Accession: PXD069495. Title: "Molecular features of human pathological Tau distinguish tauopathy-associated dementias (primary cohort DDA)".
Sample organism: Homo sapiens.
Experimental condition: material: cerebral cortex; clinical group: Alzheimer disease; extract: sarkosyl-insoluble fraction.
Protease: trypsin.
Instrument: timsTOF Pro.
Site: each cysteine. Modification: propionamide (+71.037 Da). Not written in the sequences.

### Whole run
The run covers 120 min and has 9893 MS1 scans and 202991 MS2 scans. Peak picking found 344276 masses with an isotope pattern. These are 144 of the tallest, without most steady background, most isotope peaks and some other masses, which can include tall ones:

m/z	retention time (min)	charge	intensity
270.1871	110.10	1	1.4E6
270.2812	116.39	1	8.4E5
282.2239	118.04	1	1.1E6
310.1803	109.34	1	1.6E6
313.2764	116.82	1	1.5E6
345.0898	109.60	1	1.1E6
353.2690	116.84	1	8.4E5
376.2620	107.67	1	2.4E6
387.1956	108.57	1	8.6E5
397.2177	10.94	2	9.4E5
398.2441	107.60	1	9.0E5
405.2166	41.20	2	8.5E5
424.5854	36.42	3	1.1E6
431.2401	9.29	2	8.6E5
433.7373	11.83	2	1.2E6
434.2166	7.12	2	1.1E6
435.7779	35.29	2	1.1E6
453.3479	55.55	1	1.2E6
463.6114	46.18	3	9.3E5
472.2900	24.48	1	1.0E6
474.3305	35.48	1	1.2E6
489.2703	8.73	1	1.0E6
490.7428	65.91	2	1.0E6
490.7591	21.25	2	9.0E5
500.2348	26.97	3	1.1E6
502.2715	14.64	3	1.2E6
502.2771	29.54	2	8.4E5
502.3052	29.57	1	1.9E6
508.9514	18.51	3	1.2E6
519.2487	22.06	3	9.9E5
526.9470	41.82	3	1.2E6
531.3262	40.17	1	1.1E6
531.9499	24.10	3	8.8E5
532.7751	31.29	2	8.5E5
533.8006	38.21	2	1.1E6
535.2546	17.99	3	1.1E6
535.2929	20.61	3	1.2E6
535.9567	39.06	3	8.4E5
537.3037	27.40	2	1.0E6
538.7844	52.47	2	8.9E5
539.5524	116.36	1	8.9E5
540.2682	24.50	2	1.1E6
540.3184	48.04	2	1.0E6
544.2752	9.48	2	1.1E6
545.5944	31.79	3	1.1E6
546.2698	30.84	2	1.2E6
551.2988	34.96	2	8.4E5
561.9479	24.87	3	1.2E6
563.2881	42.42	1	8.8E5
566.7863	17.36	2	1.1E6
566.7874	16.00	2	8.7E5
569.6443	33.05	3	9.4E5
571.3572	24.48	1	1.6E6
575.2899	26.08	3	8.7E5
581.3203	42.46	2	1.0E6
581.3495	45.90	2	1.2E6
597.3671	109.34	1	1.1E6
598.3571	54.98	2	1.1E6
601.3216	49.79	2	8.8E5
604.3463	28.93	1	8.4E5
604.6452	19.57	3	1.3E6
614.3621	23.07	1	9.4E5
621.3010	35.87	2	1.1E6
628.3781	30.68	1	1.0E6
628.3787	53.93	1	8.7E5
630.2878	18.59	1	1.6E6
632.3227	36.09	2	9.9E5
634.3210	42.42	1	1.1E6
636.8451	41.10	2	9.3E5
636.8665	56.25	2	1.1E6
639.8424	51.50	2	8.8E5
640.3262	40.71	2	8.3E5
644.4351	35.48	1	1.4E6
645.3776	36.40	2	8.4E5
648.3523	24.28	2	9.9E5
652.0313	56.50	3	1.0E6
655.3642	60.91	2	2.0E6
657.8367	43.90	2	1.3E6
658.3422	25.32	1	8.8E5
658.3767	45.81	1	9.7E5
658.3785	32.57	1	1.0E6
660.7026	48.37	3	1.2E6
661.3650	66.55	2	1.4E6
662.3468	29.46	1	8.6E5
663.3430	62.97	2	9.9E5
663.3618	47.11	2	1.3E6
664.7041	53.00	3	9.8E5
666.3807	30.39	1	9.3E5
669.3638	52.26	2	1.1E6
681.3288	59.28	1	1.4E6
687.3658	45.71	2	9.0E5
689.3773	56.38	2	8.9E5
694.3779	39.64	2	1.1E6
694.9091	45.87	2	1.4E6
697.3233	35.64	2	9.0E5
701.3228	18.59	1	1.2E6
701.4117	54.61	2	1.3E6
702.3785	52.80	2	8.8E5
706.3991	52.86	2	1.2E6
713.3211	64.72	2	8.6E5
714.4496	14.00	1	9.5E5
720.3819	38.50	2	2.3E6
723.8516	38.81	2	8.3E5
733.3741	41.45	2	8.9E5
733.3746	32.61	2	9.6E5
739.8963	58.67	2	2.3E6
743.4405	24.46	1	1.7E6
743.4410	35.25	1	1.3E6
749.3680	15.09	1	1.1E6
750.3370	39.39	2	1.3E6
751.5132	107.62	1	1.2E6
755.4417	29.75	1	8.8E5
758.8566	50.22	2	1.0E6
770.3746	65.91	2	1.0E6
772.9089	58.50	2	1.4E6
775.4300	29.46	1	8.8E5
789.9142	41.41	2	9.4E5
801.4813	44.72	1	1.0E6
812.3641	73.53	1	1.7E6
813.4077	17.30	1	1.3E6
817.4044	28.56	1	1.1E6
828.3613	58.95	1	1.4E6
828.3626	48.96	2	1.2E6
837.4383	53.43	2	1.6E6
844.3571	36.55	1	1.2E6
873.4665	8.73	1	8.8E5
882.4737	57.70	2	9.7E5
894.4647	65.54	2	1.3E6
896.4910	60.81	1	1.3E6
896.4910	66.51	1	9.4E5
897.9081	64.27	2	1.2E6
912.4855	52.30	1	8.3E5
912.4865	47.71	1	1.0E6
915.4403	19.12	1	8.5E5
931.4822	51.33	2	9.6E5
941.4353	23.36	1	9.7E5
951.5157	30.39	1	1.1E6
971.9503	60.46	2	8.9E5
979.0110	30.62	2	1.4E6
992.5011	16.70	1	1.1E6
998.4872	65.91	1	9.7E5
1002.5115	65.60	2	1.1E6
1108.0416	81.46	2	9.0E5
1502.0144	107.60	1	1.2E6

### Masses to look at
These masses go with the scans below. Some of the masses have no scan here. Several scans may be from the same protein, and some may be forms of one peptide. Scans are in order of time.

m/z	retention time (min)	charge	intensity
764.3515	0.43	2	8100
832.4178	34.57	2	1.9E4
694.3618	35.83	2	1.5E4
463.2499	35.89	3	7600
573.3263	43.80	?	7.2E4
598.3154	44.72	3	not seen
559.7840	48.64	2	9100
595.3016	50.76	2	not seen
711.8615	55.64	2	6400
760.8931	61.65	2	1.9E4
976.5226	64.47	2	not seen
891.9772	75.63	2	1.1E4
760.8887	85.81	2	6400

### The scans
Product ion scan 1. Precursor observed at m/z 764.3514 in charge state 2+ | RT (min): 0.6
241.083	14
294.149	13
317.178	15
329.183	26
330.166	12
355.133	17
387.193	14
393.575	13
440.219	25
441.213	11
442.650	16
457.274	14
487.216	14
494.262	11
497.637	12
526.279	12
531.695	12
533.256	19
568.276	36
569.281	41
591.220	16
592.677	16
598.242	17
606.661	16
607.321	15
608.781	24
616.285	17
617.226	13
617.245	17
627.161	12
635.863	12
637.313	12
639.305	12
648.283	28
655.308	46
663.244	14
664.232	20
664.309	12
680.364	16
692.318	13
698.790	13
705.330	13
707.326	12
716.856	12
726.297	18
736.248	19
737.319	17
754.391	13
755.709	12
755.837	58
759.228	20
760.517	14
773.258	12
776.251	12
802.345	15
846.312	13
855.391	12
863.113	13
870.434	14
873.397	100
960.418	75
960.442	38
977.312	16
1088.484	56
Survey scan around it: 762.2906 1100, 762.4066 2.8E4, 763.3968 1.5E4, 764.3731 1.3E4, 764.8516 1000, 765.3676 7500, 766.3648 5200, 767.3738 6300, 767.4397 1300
Match: no reliable match

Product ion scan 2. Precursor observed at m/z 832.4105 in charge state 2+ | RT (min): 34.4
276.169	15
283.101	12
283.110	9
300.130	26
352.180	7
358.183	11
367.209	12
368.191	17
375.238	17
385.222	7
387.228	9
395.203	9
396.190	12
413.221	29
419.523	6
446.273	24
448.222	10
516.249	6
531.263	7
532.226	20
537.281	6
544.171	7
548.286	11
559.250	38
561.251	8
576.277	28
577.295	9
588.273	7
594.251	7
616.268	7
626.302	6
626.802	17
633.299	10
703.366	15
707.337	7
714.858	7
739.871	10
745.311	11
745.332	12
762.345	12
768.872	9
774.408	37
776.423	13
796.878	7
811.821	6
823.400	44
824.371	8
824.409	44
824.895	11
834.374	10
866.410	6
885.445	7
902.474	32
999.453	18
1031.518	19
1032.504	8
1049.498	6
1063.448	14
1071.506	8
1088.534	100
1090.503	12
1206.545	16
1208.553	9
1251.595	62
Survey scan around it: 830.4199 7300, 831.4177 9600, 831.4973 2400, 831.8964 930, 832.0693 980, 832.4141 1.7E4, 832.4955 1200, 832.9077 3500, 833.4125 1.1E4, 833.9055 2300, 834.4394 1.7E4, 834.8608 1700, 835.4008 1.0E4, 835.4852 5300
Match: QGNIYGEQAQEAVTR, confident, 99%
Source protein: Spectrin beta chain, non-erythrocytic 4 (SPTBN4, Q9H254)
Fragment ions:
276.17 → y2
375.24 → y3
446.27 → y4
703.37 → y6
774.41 → y7
902.47 → y8
1031.52 → y9
1088.53 → y10
1251.60 → y11
626.30 → y11(2+)
739.87 → y13(2+)
300.13 → b3
413.22 → b4
576.28 → b5
633.30 → b6
762.35 → b7
885.45 → y8-NH3
283.10 → b3-NH3
395.20 → b4-H2O
396.19 → b4-NH3
559.25 → b5-NH3
616.27 → b6-NH3
745.31 → b7-NH3
1071.51 → b10-H2O
385.22 → a4
548.29 → a5
823.40 → prec-H2O(2+)
448.22 → internal GNIY

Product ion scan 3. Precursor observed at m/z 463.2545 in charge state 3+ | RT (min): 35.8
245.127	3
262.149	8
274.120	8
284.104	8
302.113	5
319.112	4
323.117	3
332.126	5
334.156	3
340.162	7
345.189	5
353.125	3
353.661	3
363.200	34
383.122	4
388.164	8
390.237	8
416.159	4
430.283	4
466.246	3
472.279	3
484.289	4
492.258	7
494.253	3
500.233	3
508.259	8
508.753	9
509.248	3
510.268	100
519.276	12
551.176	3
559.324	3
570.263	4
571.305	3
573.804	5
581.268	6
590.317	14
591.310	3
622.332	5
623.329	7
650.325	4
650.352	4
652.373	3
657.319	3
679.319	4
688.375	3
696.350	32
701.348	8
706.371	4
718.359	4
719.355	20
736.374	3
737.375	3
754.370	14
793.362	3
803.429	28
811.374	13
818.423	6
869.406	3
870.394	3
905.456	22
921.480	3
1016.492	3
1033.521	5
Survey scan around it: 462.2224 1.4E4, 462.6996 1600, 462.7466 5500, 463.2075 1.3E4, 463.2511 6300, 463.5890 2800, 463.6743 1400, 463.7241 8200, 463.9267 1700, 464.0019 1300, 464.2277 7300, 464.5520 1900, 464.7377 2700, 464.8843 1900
Match: AGLLQSVEAEKDK, confident, 99%
Source protein: Calcium-binding and coiled-coil domain-containing protein 1 (CALCOCO1, Q9P1Z2)
Fragment ions:
390.24 → y3
519.28 → y4
590.32 → y5
719.36 → y6
818.42 → y7
905.46 → y8
1033.52 → y9
573.80 → y10(2+)
701.35 → y6-H2O
1016.49 → y9-NH3
508.26 → y9-H2O(2+)
508.75 → y9-NH3(2+)
650.35 → y12-NH3(2+)
652.37 → b7-NH3

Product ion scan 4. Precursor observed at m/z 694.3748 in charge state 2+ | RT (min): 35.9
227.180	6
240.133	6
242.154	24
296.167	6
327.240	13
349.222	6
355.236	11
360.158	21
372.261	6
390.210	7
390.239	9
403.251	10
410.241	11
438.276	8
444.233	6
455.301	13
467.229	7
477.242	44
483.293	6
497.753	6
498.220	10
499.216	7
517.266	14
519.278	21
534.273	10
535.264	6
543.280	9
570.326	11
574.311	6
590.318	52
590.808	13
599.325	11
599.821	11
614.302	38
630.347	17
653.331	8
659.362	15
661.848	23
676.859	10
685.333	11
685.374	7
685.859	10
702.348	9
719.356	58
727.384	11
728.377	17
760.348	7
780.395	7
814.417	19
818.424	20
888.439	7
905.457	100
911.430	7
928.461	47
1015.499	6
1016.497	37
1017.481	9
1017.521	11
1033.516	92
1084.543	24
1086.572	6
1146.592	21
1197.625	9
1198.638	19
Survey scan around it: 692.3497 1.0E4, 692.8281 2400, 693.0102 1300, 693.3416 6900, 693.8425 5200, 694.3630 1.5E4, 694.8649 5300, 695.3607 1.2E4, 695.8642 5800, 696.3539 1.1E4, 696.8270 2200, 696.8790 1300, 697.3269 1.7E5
Same neutral mass as scan 3, in a different charge state and at about the same time. Recurring here: that scan's y3, y4, y5, y6, y7, y8 and y9.
Match: AGLLQSVEAEKDK, confident, 99%
Source protein: Calcium-binding and coiled-coil domain-containing protein 1 (CALCOCO1, Q9P1Z2)
Fragment ions:
390.24 → y3
519.28 → y4
590.32 → y5
719.36 → y6
818.42 → y7
905.46 → y8
1033.52 → y9
517.27 → y9(2+)
1146.59 → y10
630.35 → y11(2+)
242.15 → b3
355.24 → b4
483.29 → b5
570.33 → b6
888.44 → y8-NH3
444.23 → y8-H2O(2+)
1015.50 → y9-H2O
1016.50 → y9-NH3
327.24 → a4
455.30 → a5
685.37 → prec-H2O(2+)
685.86 → prec-NH3(2+)

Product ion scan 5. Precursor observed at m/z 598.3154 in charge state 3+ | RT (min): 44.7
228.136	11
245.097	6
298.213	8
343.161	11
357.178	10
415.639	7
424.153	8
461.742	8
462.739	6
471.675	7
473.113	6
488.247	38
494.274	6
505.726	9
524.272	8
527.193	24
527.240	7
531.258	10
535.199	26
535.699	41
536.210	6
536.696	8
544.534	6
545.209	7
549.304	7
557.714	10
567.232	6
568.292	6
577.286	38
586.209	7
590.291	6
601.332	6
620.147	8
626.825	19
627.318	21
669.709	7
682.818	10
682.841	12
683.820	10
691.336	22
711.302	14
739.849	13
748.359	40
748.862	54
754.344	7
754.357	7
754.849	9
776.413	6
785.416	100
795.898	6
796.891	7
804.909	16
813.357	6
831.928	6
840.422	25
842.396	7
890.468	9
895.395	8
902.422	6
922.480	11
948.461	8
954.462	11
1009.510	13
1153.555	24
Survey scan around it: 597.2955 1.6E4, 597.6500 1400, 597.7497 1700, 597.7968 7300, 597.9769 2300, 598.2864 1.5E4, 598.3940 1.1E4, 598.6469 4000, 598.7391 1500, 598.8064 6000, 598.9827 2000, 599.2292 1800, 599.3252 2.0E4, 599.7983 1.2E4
Match: IAINEVGSSHPSLPSER, confident, 99%
Source protein: Neurofascin (NFASC, O94856)
Fragment ions:
488.25 → y4
601.33 → y5
785.42 → y7
922.48 → y8
461.74 → y8(2+)
1009.51 → y9
1153.56 → y11
577.29 → y11(2+)
626.83 → y12(2+)
691.34 → y13(2+)
748.36 → y14(2+)
804.91 → y15(2+)
840.42 → y16(2+)
298.21 → b3
682.82 → y13-NH3(2+)
739.85 → y14-NH3(2+)
795.90 → y15-H2O(2+)
524.27 → b5-NH3
228.14 → internal IN
343.16 → internal NEV
357.18 → internal INE
748.86 → y14(2+) 13C

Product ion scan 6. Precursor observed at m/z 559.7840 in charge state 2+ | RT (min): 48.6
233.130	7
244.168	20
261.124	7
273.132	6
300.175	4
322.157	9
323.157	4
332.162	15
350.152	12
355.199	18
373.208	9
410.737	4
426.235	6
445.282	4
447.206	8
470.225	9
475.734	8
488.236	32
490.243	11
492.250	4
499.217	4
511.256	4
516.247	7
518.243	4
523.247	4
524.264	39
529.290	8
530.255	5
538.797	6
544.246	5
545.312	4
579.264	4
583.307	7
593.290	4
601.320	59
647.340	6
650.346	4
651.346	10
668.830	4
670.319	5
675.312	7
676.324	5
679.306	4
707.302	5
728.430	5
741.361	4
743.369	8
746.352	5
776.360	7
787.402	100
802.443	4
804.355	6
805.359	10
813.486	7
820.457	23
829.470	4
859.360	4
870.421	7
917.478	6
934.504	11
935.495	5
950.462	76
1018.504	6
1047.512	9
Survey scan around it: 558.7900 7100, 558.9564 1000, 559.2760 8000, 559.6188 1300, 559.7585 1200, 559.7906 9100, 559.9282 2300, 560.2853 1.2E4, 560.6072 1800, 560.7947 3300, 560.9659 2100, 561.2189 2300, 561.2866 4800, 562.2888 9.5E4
Match: APYWLDEPK, confident, 99%
Source protein: Neurofascin (NFASC, O94856)
Fragment ions:
244.17 → y2
373.21 → y3
488.24 → y4
601.32 → y5
787.40 → y6
950.46 → y7
475.73 → y7(2+)
1047.51 → y8
524.26 → y8(2+)
332.16 → b3
518.24 → b4
746.35 → b6
355.20 → y3-H2O
470.23 → y4-H2O
583.31 → y5-H2O
490.24 → a4
233.13 → internal PY-CO
261.12 → internal PY
322.16 → internal YW-CO
350.15 → internal YW
447.21 → internal PYW
675.31 → internal PYWLD
804.36 → internal PYWLDE

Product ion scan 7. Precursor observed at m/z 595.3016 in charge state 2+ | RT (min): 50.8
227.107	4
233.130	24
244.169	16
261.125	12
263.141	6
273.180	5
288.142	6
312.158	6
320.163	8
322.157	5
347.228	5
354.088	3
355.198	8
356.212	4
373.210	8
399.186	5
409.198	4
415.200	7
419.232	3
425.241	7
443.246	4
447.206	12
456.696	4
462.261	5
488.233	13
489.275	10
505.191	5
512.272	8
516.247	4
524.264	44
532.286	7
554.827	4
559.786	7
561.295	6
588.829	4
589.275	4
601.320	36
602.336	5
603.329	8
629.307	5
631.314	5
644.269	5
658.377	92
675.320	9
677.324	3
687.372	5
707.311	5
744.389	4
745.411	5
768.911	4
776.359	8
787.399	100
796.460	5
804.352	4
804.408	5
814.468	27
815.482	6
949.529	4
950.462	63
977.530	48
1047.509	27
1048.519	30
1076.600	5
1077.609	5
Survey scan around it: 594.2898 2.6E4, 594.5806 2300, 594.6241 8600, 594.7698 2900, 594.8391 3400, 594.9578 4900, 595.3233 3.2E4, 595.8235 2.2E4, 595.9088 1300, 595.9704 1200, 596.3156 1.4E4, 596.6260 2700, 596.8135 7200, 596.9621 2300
Against scan 6, the neutral mass is about 71.04 Da heavier. Recurring here: that scan's y2, y3, y4, y5, y6, y7, y8 and y8(2+). Shifted by that mass: that scan's b4 to 589.28 (b5 here).
Match: AAPYWLDEPK, confident, 99%
Source protein: Neurofascin (NFASC, O94856)
Fragment ions:
244.17 → y2
373.21 → y3
488.23 → y4
601.32 → y5
787.40 → y6
950.46 → y7
1047.51 → y8
524.26 → y8(2+)
559.79 → y9(2+)
589.28 → b5
355.20 → y3-H2O
233.13 → internal PY-CO
261.13 → internal PY
415.20 → internal WLD
447.21 → internal PYW
804.35 → internal PYWLDE
1048.52 → y8 13C

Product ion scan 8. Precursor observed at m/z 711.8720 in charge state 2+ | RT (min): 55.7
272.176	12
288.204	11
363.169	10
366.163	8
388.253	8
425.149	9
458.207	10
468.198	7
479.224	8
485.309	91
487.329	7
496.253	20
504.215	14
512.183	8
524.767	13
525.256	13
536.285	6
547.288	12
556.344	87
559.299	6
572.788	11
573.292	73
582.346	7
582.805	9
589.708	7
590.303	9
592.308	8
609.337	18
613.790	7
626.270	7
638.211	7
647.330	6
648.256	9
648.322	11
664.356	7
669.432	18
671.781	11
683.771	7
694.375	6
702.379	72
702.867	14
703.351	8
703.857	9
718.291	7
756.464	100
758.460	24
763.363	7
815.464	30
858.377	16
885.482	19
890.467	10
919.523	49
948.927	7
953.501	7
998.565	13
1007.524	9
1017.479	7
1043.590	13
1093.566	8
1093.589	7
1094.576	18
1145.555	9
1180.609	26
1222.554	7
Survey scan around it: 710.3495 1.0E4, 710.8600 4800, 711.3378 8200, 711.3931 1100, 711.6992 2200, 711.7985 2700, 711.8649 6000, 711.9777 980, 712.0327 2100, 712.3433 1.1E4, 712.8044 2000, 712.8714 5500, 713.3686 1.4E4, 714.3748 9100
Match: ELSCYSLAPQIK, confident, 99%
Source protein: Argininosuccinate synthase (ASS1, P00966)
Fragment ions:
388.25 → y3
485.31 → y4
556.34 → y5
669.43 → y6
756.46 → y7
919.52 → y8
1093.57 → y9
547.29 → y9(2+)
1180.61 → y10
504.22 → b4
1017.48 → b9-H2O
702.87 → prec-H2O(2+)
703.35 → prec-NH3(2+)
425.15 → internal SCY
512.18 → internal SCYS
703.86 → prec-NH3(2+) 13C

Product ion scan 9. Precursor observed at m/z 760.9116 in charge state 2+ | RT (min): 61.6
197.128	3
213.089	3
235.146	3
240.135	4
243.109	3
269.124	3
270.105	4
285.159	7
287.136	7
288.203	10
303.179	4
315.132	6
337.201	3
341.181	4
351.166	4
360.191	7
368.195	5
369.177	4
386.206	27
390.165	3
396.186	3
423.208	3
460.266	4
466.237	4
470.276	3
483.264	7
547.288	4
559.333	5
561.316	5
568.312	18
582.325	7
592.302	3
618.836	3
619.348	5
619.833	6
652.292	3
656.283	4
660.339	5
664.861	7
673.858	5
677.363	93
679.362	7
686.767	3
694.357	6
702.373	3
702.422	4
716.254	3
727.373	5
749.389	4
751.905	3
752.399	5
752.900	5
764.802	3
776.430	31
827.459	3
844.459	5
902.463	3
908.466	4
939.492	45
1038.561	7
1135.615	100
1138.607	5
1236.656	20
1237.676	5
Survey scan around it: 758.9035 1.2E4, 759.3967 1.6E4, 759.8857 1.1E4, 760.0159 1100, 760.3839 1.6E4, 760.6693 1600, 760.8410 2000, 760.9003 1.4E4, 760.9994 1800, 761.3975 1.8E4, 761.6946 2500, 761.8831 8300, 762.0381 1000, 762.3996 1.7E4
Match: VGQTPVYVPYEIR, confident, 99%
Source protein: Neurofascin (NFASC, O94856)
Fragment ions:
288.20 → y2
677.36 → y5
776.43 → y6
939.49 → y7
1038.56 → y8
1135.62 → y9
568.31 → y9(2+)
1236.66 → y10
618.84 → y10(2+)
285.16 → b3
386.21 → b4
582.33 → b6
844.46 → b8
660.34 → y5-NH3
673.86 → y11-H2O(2+)
702.37 → y12-H2O(2+)
368.20 → b4-H2O
369.18 → b4-NH3
727.37 → b7-H2O
751.91 → prec-H2O(2+)
752.40 → prec-NH3(2+)
197.13 → internal PV
269.12 → internal GQT-H2O
287.14 → internal GQT
360.19 → internal PVY
390.17 → internal PYE
752.90 → prec-NH3(2+) 13C

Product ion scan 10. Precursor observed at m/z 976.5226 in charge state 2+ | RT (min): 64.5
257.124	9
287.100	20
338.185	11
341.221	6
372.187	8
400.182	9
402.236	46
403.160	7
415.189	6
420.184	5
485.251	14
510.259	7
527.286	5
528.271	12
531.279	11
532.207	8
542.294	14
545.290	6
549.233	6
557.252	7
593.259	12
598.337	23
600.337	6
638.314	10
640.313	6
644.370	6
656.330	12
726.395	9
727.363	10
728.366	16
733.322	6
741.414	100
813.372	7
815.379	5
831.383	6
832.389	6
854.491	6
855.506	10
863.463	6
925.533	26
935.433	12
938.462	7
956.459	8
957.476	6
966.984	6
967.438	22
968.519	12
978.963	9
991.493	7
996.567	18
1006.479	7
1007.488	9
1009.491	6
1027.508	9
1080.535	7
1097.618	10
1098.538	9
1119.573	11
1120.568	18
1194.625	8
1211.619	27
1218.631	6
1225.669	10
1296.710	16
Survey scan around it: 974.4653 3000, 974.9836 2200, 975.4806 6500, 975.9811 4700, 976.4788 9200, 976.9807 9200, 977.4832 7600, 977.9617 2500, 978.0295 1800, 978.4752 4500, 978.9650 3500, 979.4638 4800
Match: EVGELQAQTAALPLEPASK, confident, 99%
Source protein: Spectrin beta chain, non-erythrocytic 4 (SPTBN4, Q9H254)
Fragment ions:
402.24 → y4
531.28 → y5
644.37 → y6
741.41 → y7
854.49 → y8
925.53 → y9
996.57 → y10
1097.62 → y11
1225.67 → y12
1296.71 → y13
415.19 → b4
528.27 → b5
656.33 → b6
727.36 → b7
956.46 → b9
1027.51 → b10
1098.54 → b11
1211.62 → b12
510.26 → b5-H2O
638.31 → b6-H2O
938.46 → b9-H2O
1009.49 → b10-H2O
1080.54 → b11-H2O
372.19 → internal AQTA
Probably mixed in: QQYEQCM(+15.99)DLQLFYR, 2+, precursor 976.44. Ions: b2 257.12, b3 420.18, y3 485.25, b4 549.23, y4 598.34, y5 726.40

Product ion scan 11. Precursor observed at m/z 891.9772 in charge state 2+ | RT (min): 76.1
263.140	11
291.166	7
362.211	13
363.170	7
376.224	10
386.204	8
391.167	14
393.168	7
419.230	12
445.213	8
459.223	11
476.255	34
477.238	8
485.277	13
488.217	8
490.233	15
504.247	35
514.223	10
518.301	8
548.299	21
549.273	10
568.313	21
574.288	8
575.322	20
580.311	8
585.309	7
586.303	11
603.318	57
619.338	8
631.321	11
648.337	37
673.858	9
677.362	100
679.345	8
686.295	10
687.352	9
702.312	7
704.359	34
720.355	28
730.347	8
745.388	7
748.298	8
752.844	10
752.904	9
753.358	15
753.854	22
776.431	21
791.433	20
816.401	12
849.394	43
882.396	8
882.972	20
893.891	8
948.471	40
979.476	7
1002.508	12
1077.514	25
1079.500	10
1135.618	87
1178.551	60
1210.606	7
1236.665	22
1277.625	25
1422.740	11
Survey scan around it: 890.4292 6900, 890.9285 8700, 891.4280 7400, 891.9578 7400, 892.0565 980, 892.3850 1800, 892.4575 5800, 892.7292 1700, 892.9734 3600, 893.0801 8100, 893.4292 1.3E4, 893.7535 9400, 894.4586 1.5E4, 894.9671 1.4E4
Relative to scan 9, the neutral mass is about 262.13 Da heavier. The peaks in common include that scan's y5, y6, y9, y9(2+) and y10. Moved by the same mass: that scan's b4 to 648.34 (b6 here).
Match: YVVGQTPVYVPYEIR, confident, 99%
Source protein: Neurofascin (NFASC, O94856)
Fragment ions:
580.31 → y4
677.36 → y5
776.43 → y6
1135.62 → y9
568.31 → y9(2+)
1236.67 → y10
263.14 → b2
362.21 → b3
419.23 → b4
648.34 → b6
745.39 → b7
673.86 → y11-H2O(2+)
882.97 → prec-H2O(2+)
386.20 → internal VGQT
Probably mixed in: GADFLVTEVENGGSLGSK, 2+, precursor 890.44. Ions: y3 291.17, b5 504.25, b6 603.32, b7 704.36

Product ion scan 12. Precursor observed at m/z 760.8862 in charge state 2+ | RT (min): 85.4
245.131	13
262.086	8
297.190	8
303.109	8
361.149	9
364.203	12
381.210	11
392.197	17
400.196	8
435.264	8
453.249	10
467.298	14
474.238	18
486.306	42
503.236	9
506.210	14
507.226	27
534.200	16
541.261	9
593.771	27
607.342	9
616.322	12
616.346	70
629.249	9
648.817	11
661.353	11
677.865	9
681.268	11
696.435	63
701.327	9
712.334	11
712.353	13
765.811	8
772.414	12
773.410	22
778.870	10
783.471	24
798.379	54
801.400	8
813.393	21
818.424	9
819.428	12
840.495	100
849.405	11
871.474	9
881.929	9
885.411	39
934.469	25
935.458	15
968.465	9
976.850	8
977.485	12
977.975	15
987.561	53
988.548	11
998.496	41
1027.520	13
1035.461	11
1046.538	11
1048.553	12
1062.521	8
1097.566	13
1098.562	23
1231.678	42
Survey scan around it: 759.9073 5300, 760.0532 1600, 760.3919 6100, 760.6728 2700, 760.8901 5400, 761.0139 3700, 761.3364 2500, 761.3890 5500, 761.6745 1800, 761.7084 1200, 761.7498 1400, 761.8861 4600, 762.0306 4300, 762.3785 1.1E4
Match: DCPFFGSPIPTLR, confident, 99%
Source protein: Neurofascin (NFASC, O94856)
Fragment ions:
486.31 → y4
696.44 → y6
783.47 → y7
840.50 → y8
987.56 → y9
1231.68 → y11
616.35 → y11(2+)
534.20 → b4
681.27 → b5
1035.46 → b9
607.34 → y11-H2O(2+)
262.09 → a2
392.20 → internal PFF

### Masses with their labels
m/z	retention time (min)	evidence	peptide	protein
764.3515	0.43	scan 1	no label	-
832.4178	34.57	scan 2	QGNIYGEQAQEAVTR	SPTBN4
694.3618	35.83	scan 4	AGLLQSVEAEKDK	CALCOCO1
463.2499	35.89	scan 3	AGLLQSVEAEKDK	CALCOCO1
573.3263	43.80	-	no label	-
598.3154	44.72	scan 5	IAINEVGSSHPSLPSER	NFASC
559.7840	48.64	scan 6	APYWLDEPK	NFASC
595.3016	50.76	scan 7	AAPYWLDEPK	NFASC
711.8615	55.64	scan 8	ELSCYSLAPQIK	ASS1
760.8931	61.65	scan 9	VGQTPVYVPYEIR	NFASC
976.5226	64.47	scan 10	EVGELQAQTAALPLEPASK	SPTBN4
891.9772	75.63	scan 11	YVVGQTPVYVPYEIR	NFASC
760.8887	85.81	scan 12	DCPFFGSPIPTLR	NFASC

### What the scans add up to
- Scans 2 and 10: 2 peptides of Spectrin beta chain, non-erythrocytic 4 (SPTBN4, Q9H254). These scans cover residues 1268-1282 and 1465-1483 of its 2564 residues.
- Scans 5, 6, 7, 9, 11 and 12: 6 peptides of Neurofascin (NFASC, O94856). These scans cover residues 335-344, 451-463, 703-719 and 786-800 of its 1347 residues.